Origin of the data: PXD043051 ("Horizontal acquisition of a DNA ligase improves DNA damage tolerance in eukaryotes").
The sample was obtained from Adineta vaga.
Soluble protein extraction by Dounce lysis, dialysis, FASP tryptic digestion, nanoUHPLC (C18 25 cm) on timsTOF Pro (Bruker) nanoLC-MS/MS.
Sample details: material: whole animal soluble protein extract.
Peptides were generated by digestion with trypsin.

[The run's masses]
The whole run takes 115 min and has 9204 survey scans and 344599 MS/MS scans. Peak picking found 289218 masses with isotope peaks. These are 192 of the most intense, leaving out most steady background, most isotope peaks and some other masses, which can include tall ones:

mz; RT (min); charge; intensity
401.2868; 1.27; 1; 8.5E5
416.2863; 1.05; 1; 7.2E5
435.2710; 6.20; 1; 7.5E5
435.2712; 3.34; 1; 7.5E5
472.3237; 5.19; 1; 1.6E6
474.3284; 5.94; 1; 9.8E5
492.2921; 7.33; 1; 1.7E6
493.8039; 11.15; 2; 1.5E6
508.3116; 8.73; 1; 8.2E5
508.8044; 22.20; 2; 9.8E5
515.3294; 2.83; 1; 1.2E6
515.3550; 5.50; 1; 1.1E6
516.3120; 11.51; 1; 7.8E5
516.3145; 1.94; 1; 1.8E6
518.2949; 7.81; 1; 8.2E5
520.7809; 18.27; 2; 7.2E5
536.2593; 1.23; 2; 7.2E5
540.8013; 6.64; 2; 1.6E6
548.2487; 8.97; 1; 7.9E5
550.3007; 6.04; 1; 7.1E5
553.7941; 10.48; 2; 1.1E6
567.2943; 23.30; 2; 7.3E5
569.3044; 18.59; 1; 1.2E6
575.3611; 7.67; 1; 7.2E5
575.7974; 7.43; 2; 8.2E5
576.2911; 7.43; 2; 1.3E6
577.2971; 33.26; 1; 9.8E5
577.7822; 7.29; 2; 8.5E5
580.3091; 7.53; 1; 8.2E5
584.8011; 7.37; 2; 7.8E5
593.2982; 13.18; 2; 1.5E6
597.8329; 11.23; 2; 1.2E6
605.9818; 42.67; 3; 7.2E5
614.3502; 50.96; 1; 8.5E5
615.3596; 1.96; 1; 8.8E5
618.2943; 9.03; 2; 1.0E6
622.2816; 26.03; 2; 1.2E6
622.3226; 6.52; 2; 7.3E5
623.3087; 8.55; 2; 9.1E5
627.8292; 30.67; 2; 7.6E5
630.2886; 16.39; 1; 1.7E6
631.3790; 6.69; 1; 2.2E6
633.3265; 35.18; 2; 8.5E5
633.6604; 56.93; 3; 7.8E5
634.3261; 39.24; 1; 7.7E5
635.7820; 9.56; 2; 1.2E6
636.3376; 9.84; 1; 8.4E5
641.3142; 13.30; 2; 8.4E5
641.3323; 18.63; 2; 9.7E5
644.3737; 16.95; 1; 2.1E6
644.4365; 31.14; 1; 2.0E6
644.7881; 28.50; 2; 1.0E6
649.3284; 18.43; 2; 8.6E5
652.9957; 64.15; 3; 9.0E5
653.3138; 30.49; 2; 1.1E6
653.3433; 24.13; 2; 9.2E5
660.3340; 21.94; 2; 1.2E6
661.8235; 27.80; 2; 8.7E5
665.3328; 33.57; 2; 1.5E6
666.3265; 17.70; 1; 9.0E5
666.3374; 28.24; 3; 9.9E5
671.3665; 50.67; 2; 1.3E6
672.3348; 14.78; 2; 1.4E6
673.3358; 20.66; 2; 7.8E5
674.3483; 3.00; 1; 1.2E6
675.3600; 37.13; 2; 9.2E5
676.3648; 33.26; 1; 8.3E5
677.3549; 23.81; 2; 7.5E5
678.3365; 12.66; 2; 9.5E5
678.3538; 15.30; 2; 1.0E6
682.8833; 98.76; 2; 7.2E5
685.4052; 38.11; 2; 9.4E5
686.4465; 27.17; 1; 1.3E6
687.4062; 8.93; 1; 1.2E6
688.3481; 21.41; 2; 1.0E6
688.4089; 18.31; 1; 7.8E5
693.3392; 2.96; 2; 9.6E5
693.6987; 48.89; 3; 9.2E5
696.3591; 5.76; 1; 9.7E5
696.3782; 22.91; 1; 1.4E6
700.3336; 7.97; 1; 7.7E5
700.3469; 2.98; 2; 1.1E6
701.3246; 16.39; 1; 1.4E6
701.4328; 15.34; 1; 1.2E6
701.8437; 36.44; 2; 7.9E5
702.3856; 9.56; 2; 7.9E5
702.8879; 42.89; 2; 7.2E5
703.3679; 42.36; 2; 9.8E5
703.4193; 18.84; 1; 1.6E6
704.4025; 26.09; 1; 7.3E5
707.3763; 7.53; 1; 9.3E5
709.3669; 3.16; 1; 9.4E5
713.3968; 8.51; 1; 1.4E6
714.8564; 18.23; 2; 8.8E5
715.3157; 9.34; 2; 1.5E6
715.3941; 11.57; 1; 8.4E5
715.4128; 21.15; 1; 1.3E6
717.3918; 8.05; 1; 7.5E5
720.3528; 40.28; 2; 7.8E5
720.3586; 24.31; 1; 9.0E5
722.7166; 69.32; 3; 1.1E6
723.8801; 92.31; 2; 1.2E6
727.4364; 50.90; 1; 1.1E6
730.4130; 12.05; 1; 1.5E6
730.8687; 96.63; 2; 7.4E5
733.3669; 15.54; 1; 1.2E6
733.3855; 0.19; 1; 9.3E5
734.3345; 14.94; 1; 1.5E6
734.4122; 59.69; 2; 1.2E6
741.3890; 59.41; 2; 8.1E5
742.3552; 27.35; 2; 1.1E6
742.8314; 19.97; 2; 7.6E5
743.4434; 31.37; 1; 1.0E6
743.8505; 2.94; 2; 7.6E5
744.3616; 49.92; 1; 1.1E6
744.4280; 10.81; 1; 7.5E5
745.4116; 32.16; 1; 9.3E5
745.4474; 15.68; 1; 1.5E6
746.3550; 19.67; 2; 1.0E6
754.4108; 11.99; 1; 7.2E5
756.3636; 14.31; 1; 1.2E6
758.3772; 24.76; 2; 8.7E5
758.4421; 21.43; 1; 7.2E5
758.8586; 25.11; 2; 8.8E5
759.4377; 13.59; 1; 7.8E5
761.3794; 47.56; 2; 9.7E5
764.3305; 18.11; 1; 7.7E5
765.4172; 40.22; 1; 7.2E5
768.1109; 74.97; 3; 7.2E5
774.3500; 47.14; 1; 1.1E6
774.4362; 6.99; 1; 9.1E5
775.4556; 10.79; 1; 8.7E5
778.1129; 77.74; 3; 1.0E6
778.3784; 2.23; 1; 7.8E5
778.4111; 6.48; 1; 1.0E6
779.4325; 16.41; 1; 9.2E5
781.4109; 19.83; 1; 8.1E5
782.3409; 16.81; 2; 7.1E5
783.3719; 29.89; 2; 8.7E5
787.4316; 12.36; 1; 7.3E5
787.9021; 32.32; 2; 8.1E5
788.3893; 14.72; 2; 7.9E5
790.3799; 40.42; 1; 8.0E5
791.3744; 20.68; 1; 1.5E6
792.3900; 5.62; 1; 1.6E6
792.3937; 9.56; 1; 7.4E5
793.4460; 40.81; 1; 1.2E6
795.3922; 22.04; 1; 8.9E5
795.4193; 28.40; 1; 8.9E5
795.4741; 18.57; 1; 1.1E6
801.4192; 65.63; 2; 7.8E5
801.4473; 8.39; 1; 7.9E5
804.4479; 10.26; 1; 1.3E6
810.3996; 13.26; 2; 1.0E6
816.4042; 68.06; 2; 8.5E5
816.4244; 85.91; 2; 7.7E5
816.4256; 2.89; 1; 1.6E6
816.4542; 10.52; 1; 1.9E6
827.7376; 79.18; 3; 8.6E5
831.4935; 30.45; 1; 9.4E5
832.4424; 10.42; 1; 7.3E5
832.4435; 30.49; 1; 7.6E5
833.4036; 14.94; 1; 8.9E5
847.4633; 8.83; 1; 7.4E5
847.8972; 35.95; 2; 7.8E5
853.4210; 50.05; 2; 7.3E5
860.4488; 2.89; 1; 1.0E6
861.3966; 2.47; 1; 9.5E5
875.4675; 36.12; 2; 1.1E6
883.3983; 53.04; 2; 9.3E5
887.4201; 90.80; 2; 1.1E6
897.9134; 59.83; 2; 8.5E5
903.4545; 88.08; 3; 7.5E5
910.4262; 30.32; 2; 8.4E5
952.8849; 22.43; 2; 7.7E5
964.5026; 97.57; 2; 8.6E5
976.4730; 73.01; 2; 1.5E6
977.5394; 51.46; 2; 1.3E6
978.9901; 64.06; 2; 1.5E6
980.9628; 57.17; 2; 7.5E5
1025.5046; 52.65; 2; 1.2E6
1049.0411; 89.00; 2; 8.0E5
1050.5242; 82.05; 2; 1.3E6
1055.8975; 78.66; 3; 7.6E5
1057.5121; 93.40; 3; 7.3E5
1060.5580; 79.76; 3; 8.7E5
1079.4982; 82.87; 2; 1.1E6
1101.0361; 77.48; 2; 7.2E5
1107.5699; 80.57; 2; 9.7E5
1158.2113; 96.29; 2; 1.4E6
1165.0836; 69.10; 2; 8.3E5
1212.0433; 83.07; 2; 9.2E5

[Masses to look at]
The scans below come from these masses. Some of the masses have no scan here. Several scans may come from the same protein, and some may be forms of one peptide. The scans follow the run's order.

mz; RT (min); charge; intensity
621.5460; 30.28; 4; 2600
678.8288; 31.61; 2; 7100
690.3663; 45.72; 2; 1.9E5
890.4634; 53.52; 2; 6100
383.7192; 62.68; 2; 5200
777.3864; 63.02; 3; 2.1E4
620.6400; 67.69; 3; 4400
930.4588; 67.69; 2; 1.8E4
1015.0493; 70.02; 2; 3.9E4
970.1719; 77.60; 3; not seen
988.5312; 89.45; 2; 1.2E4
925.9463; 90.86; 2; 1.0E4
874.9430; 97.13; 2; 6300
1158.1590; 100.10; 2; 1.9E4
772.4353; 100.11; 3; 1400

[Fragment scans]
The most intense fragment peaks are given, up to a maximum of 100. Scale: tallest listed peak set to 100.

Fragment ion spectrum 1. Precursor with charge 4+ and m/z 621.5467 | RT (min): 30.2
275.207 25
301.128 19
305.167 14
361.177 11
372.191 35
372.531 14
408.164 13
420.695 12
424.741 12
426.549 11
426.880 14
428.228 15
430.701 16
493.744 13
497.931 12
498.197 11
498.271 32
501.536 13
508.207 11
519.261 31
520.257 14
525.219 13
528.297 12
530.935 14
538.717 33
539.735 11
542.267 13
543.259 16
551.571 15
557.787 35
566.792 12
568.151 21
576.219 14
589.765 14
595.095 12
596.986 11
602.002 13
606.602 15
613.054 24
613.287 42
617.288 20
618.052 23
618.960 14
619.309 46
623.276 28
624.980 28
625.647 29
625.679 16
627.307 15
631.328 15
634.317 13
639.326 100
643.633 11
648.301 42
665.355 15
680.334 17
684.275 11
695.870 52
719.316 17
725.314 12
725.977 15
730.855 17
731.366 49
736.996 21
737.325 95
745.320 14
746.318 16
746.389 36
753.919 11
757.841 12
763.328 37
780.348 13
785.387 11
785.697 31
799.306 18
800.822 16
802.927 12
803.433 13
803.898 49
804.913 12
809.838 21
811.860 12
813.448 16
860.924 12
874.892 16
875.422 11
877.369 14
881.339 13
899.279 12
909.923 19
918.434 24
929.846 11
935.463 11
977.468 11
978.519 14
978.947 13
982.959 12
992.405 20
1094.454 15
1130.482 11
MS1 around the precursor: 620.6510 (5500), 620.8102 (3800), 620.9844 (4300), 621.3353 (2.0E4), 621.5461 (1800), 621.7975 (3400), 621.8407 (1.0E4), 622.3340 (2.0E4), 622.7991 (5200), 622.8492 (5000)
Sequence: VPGDFEDNDTIYHELAHHDKK selected as M+3
Match confidence: 99%
Other contenders: none
Source protein: Bis(5'-adenosyl)-triphosphatase (EDS130_LOCUS17055, A0A815QIF9, Adineta ricciae)
Annotation: y2 275.207, y7(2+) 424.741, y9(2+) 557.787, y9(3+) 372.191, y10(2+) 639.326, y10(3+) 426.549, y11(2+) 695.870, y12(2+) 746.389, y12(3+) 497.931, y13(2+) 803.898, y14(2+) 860.924, y15(2+) 918.434, y16(2+) 982.959, y15-NH3(2+) 909.923, b19-H2O(2+) 1094.454, internal IYHE 543.259, y10(3+) 13C 426.880

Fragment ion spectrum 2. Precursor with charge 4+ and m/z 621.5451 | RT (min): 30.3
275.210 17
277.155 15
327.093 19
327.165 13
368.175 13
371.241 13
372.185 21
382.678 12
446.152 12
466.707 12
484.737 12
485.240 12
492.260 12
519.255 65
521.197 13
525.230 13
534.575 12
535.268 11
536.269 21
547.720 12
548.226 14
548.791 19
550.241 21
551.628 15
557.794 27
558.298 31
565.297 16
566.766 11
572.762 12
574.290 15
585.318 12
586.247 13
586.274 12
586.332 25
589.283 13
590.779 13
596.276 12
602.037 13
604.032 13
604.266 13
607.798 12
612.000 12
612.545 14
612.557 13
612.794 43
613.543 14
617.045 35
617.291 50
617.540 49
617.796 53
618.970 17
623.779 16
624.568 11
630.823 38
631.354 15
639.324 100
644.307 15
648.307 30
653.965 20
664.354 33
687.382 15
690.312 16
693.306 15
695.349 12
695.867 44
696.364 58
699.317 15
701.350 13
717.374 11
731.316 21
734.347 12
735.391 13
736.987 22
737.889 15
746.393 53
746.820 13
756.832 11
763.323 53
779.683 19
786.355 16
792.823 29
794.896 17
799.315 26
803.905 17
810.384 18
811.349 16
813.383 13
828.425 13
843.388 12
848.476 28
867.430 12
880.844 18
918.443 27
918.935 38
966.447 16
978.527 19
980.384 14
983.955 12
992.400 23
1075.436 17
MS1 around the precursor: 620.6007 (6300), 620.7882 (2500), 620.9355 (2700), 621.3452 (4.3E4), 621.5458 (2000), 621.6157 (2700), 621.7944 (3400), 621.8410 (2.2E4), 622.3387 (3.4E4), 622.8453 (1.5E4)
Sequence: VPGDFEDNDTIYHELAHHDKK selected as M+3
Match confidence: 90%
Other contenders: VPGDFEDN[Deamidated]DTIYHELAHHDKK selected as M+2 (10%)
The extra dalton could be deamidation or an isotope peak.
Source protein: Bis(5'-adenosyl)-triphosphatase (EDS130_LOCUS17055, A0A815QIF9, Adineta ricciae)
Annotation, assuming the first: y2 275.210, y5 664.354, y6 735.391, y7 848.476, y9(2+) 557.794, y10(2+) 639.324, y11(2+) 695.867, y12(2+) 746.393, y13(2+) 803.905, y13(3+) 536.269, y14(3+) 574.290, y15(2+) 918.443, y9-H2O(2+) 548.791, y13-H2O(2+) 794.896, internal DNDT 446.152, y9(2+) 13C 558.298, y11(2+) 13C 696.364

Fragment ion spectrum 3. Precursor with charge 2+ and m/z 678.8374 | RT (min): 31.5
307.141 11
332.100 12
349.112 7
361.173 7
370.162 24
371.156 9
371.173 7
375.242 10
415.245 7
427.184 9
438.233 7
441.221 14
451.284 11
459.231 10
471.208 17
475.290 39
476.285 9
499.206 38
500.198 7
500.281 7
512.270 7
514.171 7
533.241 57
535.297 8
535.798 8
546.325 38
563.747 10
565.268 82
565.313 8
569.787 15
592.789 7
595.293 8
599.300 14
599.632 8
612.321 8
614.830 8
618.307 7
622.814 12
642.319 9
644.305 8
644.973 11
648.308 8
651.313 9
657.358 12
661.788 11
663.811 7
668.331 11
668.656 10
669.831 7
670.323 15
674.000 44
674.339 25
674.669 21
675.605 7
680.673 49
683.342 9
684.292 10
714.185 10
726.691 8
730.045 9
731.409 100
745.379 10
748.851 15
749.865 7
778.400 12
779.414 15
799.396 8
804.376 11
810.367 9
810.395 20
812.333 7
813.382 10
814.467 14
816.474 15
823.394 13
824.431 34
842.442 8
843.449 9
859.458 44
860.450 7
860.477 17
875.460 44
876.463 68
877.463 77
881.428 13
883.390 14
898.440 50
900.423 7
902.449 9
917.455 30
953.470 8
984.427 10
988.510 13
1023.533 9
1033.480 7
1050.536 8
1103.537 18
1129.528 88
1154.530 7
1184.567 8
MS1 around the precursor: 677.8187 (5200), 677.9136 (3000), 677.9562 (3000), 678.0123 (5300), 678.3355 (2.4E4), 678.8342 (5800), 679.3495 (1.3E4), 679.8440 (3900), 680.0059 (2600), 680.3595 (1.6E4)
Sequence: NLPDIRDPEC[Carbamidomethyl]K
Match confidence: 35%
Other contenders: none
Source protein: Polypeptide N-acetylgalactosaminyltransferase (XAT740_LOCUS21448, A0A814TN67, Adineta ricciae), if the peptide is right
Annotation: y2 307.141, y4 533.241, y6 804.376, y7 917.455, y7(2+) 459.231, y9 1129.528, y9(2+) 565.268, b7 824.431, b9 1050.536, y7-NH3 900.423, b5-H2O 535.297, b9-NH3 1033.480, prec-H2O(2+) 669.831, prec-NH3(2+) 670.323

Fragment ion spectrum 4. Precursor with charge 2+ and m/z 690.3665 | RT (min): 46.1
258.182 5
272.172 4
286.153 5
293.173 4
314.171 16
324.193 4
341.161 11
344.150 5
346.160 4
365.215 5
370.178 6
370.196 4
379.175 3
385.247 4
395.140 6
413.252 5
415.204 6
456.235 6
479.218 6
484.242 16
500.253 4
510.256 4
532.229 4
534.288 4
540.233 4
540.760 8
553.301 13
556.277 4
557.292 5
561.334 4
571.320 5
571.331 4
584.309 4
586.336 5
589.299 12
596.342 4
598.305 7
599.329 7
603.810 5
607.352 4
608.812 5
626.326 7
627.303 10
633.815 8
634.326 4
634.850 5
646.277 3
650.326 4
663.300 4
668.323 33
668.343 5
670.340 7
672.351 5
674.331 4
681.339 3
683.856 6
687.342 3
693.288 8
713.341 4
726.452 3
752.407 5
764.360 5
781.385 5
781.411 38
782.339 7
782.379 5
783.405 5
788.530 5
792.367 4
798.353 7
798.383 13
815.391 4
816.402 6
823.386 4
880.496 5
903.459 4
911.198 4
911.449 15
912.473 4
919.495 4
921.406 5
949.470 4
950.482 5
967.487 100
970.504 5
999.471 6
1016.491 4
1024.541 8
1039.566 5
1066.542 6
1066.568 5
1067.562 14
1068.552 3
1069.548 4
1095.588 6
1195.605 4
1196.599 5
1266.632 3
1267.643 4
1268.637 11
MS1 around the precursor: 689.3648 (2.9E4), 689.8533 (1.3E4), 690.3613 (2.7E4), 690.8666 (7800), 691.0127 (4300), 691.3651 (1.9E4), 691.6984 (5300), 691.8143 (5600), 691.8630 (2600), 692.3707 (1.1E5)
Sequence: LAEVWLDDYKK
Match confidence: 99%
Other contenders: none
Source protein: Polypeptide N-acetylgalactosaminyltransferase (XAT740_LOCUS21448, A0A814TN67, Adineta ricciae)
Annotation: y4 553.301, y5 668.323, y6 781.411, y7 967.487, y7(2+) 484.242, y8 1066.568, y9 1195.605, y9(2+) 598.305, y10 1266.632, y10(2+) 633.815, b3 314.171, b5 599.329, y2-NH3 258.182, y5-H2O 650.326, y7-H2O 949.470, y9-H2O(2+) 589.299, y9 13C 1196.599, y10 13C 1267.643

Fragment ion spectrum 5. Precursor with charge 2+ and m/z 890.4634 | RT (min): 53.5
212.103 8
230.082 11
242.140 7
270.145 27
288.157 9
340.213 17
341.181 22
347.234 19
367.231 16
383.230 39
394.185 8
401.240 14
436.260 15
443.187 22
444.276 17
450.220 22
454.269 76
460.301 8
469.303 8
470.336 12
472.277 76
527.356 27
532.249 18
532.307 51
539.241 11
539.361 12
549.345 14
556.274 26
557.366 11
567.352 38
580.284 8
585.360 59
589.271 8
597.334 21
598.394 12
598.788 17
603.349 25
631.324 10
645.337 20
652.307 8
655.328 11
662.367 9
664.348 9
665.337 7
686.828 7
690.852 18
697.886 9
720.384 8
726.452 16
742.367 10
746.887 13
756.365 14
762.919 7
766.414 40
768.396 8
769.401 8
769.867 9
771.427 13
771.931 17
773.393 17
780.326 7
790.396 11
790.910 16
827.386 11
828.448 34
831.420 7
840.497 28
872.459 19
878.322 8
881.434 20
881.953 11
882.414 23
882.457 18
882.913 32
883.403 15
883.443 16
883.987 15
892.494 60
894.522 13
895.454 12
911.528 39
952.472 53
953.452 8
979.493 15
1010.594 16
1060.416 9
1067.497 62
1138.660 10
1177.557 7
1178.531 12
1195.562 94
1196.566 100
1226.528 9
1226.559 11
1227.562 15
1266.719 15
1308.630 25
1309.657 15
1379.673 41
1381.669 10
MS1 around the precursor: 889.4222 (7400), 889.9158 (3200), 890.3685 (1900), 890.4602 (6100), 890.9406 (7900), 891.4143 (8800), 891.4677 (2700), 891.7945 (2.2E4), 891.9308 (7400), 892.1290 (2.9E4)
Sequence: SLSIAIQDGEYAGQTVK
Match confidence: 99%
Other contenders: none
Source protein: Bis(5'-adenosyl)-triphosphatase (EDS130_LOCUS17055, A0A815QIF9, Adineta ricciae)
Annotation: y3 347.234, y5 532.307, y6 603.349, y7 766.414, y8 895.454, y9 952.472, y10 1067.497, y11 1195.562, y12 1308.630, y13 1379.673, y14(2+) 746.887, y15(2+) 790.396, b3 288.157, b4 401.240, b5 472.277, b6 585.360, b8 828.448, b11 1177.557, y11-NH3 1178.531, y11-H2O(2+) 589.271, b3-H2O 270.145, b4-H2O 383.230, b5-H2O 454.269, b6-H2O 567.352, a6 557.366, prec-NH3(2+) 881.953, prec-NH3(2+) 13C 882.457, y11 13C 1196.566

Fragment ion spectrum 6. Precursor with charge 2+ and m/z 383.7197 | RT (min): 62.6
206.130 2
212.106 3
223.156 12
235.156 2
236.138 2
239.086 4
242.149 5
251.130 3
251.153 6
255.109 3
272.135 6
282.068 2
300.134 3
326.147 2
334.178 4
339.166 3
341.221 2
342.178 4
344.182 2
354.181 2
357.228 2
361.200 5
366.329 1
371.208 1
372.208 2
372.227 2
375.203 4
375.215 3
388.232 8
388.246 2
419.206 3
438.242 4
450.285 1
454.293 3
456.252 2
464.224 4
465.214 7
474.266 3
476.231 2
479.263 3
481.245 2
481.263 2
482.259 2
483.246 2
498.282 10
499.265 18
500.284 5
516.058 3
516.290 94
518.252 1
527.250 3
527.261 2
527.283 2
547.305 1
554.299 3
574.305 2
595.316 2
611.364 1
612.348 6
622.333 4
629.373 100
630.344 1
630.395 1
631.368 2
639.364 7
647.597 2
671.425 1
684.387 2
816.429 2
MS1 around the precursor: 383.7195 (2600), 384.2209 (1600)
Sequence: unidentified

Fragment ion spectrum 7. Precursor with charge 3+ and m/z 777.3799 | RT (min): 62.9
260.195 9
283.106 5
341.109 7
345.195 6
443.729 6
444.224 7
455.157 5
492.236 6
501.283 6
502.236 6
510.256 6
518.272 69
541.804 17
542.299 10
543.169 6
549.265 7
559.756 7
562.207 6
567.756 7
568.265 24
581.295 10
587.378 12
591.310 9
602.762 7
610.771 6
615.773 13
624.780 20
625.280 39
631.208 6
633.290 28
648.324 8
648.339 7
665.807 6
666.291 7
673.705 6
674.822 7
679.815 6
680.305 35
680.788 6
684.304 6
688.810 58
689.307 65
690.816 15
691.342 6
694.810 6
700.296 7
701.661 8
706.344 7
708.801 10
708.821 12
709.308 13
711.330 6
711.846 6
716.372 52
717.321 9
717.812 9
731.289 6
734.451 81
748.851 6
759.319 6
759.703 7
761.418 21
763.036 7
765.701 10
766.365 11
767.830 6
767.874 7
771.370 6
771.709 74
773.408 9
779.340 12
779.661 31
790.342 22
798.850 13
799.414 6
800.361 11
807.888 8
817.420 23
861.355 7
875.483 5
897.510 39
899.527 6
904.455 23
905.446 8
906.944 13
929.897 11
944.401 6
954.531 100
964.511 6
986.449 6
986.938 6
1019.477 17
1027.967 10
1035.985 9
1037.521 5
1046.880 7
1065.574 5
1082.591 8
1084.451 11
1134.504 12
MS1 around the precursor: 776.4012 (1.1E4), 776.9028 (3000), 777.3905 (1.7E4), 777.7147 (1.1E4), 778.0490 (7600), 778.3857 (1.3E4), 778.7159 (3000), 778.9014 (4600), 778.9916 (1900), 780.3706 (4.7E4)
Sequence: RPYTPTTSDDNQGYFDLVIK
Match confidence: 99%
Other contenders: none
Source protein: NADH-cytochrome b5 reductase (BJG266_LOCUS26308, A0A814FMN7, Adineta steineri)
Annotation: y2 260.195, y5 587.378, y6 734.451, y7 897.510, y8 954.531, y9 1082.591, y9(2+) 541.804, y14(2+) 807.888, y16(2+) 906.944, b4 518.272, b6 716.372, b7 817.420, b8 904.455, b9 1019.477, b10 1134.504, b10(2+) 567.756, b11(2+) 624.780, b12(2+) 688.810, b13(2+) 717.321, b14(2+) 798.850, b16(2+) 929.897, b17(2+) 986.449, b18(2+) 1035.985, y9-NH3 1065.574, y13-NH3(2+) 748.851, b7-H2O 799.414, b8-H2O(2+) 443.729, b8-NH3(2+) 444.224, b11-H2O(2+) 615.773, b12-H2O(2+) 679.815, b12-NH3(2+) 680.305, b13-NH3(2+) 708.801, b14-NH3(2+) 790.342, prec-H2O(3+) 771.370, prec-NH3(3+) 771.709, b12(2+) 13C 689.307, b13-NH3(2+) 13C 709.308

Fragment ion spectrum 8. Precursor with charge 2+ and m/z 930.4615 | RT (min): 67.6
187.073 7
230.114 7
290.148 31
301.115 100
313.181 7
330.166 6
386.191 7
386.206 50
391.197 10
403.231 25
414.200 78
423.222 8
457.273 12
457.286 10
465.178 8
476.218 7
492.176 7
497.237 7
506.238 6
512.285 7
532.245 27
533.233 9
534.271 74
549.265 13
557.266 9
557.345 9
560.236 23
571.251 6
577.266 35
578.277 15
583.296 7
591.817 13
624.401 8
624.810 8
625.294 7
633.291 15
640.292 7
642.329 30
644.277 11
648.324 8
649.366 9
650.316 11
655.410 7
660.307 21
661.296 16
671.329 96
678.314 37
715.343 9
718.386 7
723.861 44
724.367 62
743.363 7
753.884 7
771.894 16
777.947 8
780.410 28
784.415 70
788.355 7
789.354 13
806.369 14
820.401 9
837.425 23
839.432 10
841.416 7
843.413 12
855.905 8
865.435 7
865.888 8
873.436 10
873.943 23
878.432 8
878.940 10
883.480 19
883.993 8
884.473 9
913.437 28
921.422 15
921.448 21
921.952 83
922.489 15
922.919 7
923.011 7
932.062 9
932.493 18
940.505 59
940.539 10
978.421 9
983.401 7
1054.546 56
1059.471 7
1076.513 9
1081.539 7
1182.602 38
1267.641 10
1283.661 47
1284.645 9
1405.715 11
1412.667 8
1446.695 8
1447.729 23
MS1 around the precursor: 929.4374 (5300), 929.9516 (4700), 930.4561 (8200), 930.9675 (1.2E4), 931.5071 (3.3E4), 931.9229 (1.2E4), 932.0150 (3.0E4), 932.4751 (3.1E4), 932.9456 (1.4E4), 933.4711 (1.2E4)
Sequence: DANLYTQNGVLHMLDR
Match confidence: 99%
Other contenders: none
Source protein: RNA polymerase II subunit A C-terminal domain phosphatase SSU72 (XAT740_LOCUS50988, A0A816CV83, Adineta ricciae)
Annotation: y2 290.148, y3 403.231, y4 534.271, y5 671.329, y6 784.415, y7 883.480, y8 940.505, y9 1054.546, y10 1182.602, y10(2+) 591.817, y11 1283.661, y11(2+) 642.329, y12 1446.695, y12(2+) 723.861, y13(2+) 780.410, y14(2+) 837.425, b2 187.073, b3 301.115, b4 414.200, b5 577.266, b6 678.314, b7 806.369, b10 1076.513, b15(2+) 843.413, y3-NH3 386.206, y8-H2O 922.489, y10-NH3(2+) 583.296, y12-NH3(2+) 715.343, y13-NH3(2+) 771.894, b5-NH3 560.236, b6-H2O 660.307, b7-H2O 788.355, b7-NH3 789.354, b10-NH3 1059.471, a5 549.265, a6 650.316, prec-H2O(2+) 921.448, prec-NH3(2+) 921.952, internal TQ 230.114, internal NLY 391.197, y12(2+) 13C 724.367

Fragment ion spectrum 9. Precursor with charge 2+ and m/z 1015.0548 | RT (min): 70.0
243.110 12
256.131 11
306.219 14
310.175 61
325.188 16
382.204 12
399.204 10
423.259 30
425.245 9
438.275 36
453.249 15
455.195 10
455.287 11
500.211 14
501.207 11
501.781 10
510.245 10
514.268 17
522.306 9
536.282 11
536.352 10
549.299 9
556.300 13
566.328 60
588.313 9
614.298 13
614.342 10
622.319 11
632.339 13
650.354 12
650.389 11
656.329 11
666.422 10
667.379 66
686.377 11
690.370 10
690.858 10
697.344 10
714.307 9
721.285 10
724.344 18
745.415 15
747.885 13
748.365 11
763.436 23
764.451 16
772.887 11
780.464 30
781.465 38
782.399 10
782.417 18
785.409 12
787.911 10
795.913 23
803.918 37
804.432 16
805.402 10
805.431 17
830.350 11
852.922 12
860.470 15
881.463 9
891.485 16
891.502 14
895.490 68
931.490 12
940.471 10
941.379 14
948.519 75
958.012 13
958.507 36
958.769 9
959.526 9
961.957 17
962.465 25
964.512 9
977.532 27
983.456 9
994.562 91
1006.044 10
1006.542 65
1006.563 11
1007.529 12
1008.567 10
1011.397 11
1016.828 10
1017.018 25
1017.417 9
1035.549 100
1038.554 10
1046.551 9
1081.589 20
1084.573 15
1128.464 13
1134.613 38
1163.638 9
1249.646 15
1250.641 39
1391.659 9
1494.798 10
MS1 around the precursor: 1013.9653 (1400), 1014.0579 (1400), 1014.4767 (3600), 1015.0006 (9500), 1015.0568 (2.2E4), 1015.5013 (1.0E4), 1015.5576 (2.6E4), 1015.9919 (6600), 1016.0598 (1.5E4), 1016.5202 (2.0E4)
Sequence: [Carbamidomethyl]-LPIGQTIDVSGPSGNLIYK
Match confidence: 65%
Other contenders: none
Source protein: NADH-cytochrome b5 reductase (BJG266_LOCUS26308, A0A814FMN7, Adineta steineri), if the peptide is right
Annotation: y2 310.175, y3 423.259, y4 536.352, y5 650.389, y8 891.485, y9 948.519, y10 1035.549, y11 1134.613, y12 1249.646, y17(2+) 881.463, b4 438.275, b5 566.328, b6 667.379, b7 780.464, b8 895.490, b9 994.562, b10 1081.589, y9-NH3 931.490, y15-NH3(2+) 787.911, b5-NH3 549.299, b6-NH3 650.354, b7-NH3 763.436, b9-NH3 977.532, prec-H2O(2+) 1006.044, prec-NH3(2+) 1006.542

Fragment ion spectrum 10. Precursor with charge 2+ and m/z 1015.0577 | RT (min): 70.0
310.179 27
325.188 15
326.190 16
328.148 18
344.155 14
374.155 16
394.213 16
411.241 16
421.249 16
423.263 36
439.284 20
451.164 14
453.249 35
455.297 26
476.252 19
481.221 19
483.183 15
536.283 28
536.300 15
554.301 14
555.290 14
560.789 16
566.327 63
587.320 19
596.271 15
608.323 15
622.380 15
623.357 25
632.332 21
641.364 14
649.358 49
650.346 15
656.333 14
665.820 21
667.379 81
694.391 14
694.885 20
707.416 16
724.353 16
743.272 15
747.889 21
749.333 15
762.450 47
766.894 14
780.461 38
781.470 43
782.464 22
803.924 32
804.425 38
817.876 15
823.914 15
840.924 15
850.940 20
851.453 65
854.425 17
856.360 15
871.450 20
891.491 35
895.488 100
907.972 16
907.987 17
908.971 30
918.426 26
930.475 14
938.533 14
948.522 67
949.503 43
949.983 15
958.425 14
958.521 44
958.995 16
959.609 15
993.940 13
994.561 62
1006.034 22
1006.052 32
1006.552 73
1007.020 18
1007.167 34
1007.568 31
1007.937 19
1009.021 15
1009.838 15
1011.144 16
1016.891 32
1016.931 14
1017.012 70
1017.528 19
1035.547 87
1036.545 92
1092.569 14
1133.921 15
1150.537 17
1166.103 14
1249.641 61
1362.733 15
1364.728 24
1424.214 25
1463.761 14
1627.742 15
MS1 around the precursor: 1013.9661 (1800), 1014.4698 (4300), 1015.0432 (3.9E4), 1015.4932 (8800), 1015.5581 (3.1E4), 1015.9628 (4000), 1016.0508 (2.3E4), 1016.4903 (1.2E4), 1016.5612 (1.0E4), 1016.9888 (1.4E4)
Sequence: [Carbamidomethyl]-LPIGQTIDVSGPSGNLIYK
Match confidence: 55%
Other contenders: none
Source protein: NADH-cytochrome b5 reductase (BJG266_LOCUS26308, A0A814FMN7, Adineta steineri), if the peptide is right
Annotation: y2 310.179, y3 423.263, y6 707.416, y8 891.491, y9 948.522, y10 1035.547, y12 1249.641, y13 1362.733, y14 1463.761, b5 566.327, b6 667.379, b7 780.461, b8 895.488, b9 994.561, y10-H2O 1017.528, b6-H2O 649.358, b6-NH3 650.346, b7-H2O 762.450, prec-H2O(2+) 1006.052, prec-NH3(2+) 1006.552, y10 13C 1036.545

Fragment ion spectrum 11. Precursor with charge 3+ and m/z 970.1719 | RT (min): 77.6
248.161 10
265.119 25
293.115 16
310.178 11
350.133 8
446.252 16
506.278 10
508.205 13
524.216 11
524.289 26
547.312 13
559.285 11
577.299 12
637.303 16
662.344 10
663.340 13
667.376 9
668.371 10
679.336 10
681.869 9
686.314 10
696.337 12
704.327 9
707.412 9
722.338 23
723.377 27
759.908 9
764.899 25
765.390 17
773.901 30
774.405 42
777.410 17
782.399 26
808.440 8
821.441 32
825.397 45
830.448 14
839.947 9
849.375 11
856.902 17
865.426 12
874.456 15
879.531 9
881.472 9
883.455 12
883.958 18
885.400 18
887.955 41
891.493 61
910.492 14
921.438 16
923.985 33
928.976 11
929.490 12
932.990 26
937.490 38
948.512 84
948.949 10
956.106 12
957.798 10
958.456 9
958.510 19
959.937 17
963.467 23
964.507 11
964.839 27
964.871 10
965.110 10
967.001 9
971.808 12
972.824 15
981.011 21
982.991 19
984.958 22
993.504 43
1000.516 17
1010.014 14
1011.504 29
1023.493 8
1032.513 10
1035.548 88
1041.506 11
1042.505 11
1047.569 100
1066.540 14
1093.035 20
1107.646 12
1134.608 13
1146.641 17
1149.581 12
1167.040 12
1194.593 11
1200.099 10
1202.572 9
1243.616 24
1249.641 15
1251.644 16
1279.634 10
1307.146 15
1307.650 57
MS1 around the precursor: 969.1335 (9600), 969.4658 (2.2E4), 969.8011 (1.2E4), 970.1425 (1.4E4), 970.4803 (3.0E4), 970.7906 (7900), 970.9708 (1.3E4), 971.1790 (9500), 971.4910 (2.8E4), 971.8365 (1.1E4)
Sequence: unassigned

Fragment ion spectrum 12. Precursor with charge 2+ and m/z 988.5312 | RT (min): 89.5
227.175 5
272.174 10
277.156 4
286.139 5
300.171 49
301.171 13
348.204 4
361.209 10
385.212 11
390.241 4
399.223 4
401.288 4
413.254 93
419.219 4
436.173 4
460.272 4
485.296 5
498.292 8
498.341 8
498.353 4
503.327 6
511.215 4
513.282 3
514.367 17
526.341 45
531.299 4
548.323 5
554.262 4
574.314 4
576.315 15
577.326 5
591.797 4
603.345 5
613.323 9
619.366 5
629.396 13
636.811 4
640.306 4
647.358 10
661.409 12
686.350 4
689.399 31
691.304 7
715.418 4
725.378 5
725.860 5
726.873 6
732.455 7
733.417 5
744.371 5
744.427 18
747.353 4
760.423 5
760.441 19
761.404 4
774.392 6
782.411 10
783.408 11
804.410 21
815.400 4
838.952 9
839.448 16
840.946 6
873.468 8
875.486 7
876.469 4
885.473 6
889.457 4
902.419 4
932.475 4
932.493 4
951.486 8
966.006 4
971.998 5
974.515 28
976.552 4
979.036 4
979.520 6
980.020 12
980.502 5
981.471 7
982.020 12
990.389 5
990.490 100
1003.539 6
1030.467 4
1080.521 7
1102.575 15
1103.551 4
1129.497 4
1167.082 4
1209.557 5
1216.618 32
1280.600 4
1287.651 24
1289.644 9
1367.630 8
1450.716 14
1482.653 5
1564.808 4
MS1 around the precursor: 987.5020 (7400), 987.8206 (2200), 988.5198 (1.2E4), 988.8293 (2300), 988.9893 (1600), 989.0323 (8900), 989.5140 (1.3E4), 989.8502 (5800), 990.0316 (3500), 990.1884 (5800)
Sequence: none found

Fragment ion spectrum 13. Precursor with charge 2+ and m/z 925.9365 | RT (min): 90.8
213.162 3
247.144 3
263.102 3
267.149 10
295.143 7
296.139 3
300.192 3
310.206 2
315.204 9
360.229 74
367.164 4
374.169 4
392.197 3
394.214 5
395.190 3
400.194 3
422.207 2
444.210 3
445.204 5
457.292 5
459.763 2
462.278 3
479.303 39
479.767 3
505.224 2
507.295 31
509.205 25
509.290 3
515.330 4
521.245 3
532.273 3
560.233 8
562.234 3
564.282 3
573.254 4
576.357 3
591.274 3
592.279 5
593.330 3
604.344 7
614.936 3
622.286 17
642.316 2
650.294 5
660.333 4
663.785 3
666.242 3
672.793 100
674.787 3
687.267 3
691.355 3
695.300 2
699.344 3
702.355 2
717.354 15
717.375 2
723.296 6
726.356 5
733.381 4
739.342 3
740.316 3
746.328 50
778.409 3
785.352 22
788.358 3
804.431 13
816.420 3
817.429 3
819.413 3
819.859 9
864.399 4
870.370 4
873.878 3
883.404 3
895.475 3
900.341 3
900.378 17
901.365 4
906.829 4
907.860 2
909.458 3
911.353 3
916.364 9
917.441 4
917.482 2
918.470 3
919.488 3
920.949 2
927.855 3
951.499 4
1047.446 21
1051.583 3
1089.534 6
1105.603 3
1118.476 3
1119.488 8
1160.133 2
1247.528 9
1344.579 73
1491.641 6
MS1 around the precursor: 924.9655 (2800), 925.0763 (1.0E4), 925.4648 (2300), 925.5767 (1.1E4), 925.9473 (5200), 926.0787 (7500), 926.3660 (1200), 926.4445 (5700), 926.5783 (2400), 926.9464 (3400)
Sequence: IVFFPEAFDYIC[Carbamidomethyl]DSK
Match confidence: 99%
Other contenders: none
Source protein: Bis(5'-adenosyl)-triphosphatase (EDS130_LOCUS17055, A0A815QIF9, Adineta ricciae)
Annotation: y4 509.205, y5 622.286, y6 785.352, y7 900.378, y8 1047.446, y9 1118.476, y10 1247.528, y11 1344.579, y11(2+) 672.793, y12 1491.641, y12(2+) 746.328, y13(2+) 819.859, b2 213.162, b3 360.229, b4 507.295, b5 604.344, b7 804.431, b8 951.499, y11-H2O(2+) 663.785, a4 479.303, a5 576.357, internal VF 247.144, internal FD 263.102, internal FF-CO 267.149, internal FF 295.143, internal FPE 374.169, internal FFP 392.197, internal VFF 394.214, internal PEAFD 560.233, internal PEAFDY 723.296

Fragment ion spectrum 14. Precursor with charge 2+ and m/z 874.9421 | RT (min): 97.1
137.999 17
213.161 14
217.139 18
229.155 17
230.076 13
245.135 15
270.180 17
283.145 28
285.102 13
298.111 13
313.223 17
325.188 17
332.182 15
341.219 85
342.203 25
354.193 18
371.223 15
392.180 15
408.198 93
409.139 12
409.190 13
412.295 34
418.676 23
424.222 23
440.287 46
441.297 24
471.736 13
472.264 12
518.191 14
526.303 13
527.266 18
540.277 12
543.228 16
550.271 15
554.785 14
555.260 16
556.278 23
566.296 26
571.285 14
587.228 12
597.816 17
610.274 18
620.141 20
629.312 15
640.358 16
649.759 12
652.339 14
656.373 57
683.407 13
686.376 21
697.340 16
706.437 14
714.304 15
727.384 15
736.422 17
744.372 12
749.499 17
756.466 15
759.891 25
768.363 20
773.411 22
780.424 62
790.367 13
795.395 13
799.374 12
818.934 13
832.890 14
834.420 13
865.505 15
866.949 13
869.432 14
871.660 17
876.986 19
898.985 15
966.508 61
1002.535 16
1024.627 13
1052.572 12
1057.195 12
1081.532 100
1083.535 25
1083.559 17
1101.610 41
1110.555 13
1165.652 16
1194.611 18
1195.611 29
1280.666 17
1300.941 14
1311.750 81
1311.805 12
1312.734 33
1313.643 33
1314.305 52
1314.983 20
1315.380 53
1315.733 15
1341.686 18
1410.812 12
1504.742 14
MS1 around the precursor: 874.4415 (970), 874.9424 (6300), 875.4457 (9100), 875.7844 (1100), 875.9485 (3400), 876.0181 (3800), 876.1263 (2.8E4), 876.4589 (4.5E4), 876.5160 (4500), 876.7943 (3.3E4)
Sequence: IMYFLDWDTLLYR
Match confidence: 99%
Other contenders: none
Source protein: ATP synthase mitochondrial F1 complex assembly factor 2-like protein (EDS130_LOCUS3435, A0A816ECZ8, Adineta ricciae)
Annotation: y6 780.424, y7 966.508, y8 1081.532, y9 1194.611, y9(2+) 597.816, y10 1341.686, y11 1504.742, b2 245.135, b3 408.198, b4 555.260, y11-NH3(2+) 744.372, a2 217.139, a4 527.266

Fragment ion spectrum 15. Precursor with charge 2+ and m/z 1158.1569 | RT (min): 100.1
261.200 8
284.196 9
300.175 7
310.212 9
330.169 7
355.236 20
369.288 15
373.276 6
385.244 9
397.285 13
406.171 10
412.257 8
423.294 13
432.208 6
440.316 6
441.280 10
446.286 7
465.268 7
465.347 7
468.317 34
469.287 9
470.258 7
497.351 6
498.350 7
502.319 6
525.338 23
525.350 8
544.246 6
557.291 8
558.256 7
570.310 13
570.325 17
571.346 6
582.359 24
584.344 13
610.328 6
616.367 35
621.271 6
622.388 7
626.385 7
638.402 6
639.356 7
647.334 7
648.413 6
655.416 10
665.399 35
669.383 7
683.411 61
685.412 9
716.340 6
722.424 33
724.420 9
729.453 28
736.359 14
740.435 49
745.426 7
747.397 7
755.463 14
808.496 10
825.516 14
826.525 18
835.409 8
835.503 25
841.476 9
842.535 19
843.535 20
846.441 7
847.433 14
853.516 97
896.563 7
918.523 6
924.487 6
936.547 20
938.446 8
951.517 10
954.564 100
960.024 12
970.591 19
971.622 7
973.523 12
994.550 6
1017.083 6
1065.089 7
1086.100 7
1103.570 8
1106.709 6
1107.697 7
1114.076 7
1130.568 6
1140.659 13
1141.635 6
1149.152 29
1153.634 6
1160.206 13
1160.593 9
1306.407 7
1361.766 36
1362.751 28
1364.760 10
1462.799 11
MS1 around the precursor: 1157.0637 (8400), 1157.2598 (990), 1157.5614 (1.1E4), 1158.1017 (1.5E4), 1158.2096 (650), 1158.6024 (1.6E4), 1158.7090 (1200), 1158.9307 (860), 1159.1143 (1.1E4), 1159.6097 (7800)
Sequence: LGLIAGGTGITPMYQILNEILK
Match confidence: 99%
Other contenders: none
Source protein: NADH-cytochrome b5 reductase (BJG266_LOCUS26308, A0A814FMN7, Adineta steineri)
Annotation: y3 373.276, y4 502.319, y5 616.367, y6 729.453, y7 842.535, y8 970.591, y11 1361.766, y12 1462.799, y17(2+) 924.487, y18(2+) 960.024, b3 284.196, b4 397.285, b5 468.317, b6 525.338, b7 582.359, b8 683.411, b9 740.435, b10 853.516, b11 954.564, y7-NH3 825.516, y18-NH3(2+) 951.517, b8-H2O 665.399, b9-H2O 722.424, b10-H2O 835.503, b11-H2O 936.547, a4 369.288, a8 655.416, prec-H2O(2+) 1149.152, internal QIL 355.236, internal ILNE 470.258, y7 13C 843.535

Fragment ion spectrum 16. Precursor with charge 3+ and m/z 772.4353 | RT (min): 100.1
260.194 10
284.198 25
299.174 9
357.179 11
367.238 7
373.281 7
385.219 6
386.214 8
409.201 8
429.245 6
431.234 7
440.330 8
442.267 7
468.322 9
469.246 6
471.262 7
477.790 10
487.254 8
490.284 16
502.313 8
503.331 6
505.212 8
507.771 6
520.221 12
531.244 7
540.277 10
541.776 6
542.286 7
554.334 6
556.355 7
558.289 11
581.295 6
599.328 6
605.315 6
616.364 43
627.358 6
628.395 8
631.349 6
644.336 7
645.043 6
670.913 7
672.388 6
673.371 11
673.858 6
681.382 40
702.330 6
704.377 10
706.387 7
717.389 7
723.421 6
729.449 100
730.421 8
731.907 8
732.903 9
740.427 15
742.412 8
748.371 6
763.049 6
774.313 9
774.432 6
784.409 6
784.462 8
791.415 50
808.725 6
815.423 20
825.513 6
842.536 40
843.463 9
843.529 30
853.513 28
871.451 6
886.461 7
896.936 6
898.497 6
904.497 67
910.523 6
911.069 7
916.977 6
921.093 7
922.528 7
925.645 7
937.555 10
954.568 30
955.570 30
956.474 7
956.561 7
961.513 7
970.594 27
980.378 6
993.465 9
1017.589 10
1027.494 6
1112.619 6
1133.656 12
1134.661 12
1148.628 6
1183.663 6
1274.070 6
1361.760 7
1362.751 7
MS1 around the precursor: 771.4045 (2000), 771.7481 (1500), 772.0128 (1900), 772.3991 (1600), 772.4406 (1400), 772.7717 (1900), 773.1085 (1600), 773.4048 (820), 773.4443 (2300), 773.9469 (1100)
The same neutral mass as scan 15, in a different charge state and at about the same time. Recurring here: that scan's b10, b11, y3, y5, y6, y7, y8 and y11.
Sequence: LGLIAGGTGITPMYQILNEILK
Match confidence: 99%
Other contenders: none
Source protein: NADH-cytochrome b5 reductase (BJG266_LOCUS26308, A0A814FMN7, Adineta steineri)
Annotation: y2 260.194, y3 373.281, y5 616.364, y6 729.449, y7 842.536, y8 970.594, y9 1133.656, y11 1361.760, y11(2+) 681.382, y12(2+) 731.907, b3 284.198, b5 468.322, b9 740.427, b10 853.513, b11 954.568, y7-NH3 825.513, internal IAGG 299.174, internal LNE 357.179, internal PMYQ 520.221, b11 13C 955.570, y9 13C 1134.661

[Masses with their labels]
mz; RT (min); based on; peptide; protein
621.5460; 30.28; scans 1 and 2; VPGDFEDNDTIYHELAHHDKK selected as M+3; Bis(5'-adenosyl)-triphosphatase (A0A815QIF9)
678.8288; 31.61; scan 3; NLPDIRDPEC[Carbamidomethyl]K (only a guess); Polypeptide N-acetylgalactosaminyltransferase (A0A814TN67), if the peptide is right
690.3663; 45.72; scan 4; LAEVWLDDYKK; Polypeptide N-acetylgalactosaminyltransferase (A0A814TN67)
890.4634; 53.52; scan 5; SLSIAIQDGEYAGQTVK; Bis(5'-adenosyl)-triphosphatase (A0A815QIF9)
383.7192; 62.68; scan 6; unknown; -
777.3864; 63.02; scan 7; RPYTPTTSDDNQGYFDLVIK; NADH-cytochrome b5 reductase (A0A814FMN7)
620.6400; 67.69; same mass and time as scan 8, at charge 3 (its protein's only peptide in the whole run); DANLYTQNGVLHMLDR; RNA polymerase II subunit A C-terminal domain phosphatase SSU72 (A0A816CV83) (rests on one peptide)
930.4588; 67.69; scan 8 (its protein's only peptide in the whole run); DANLYTQNGVLHMLDR; RNA polymerase II subunit A C-terminal domain phosphatase SSU72 (A0A816CV83) (rests on one peptide)
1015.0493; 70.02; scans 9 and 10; [Carbamidomethyl]-LPIGQTIDVSGPSGNLIYK (uncertain); NADH-cytochrome b5 reductase (A0A814FMN7), if the peptide is right
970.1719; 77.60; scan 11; unknown; -
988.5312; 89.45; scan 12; unknown; -
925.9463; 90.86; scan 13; IVFFPEAFDYIC[Carbamidomethyl]DSK; Bis(5'-adenosyl)-triphosphatase (A0A815QIF9)
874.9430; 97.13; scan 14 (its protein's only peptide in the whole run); IMYFLDWDTLLYR; ATP synthase mitochondrial F1 complex assembly factor 2-like protein (A0A816ECZ8) (rests on one peptide)
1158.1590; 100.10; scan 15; LGLIAGGTGITPMYQILNEILK; NADH-cytochrome b5 reductase (A0A814FMN7)
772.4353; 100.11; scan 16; LGLIAGGTGITPMYQILNEILK; NADH-cytochrome b5 reductase (A0A814FMN7)

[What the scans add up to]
- Scans 1, 2, 5 and 13: 3 peptides of Bis(5'-adenosyl)-triphosphatase (EDS130_LOCUS17055, A0A815QIF9, Adineta ricciae). These scans cover residues 40-54, 372-388 and 398-418 of its 444 residues.
- Scans 7, 15 and 16: 2 peptides of NADH-cytochrome b5 reductase (BJG266_LOCUS26308, A0A814FMN7, Adineta steineri). These scans cover residues 102-121 and 176-197 of its 309 residues. Scans 9 and 10 may belong here too.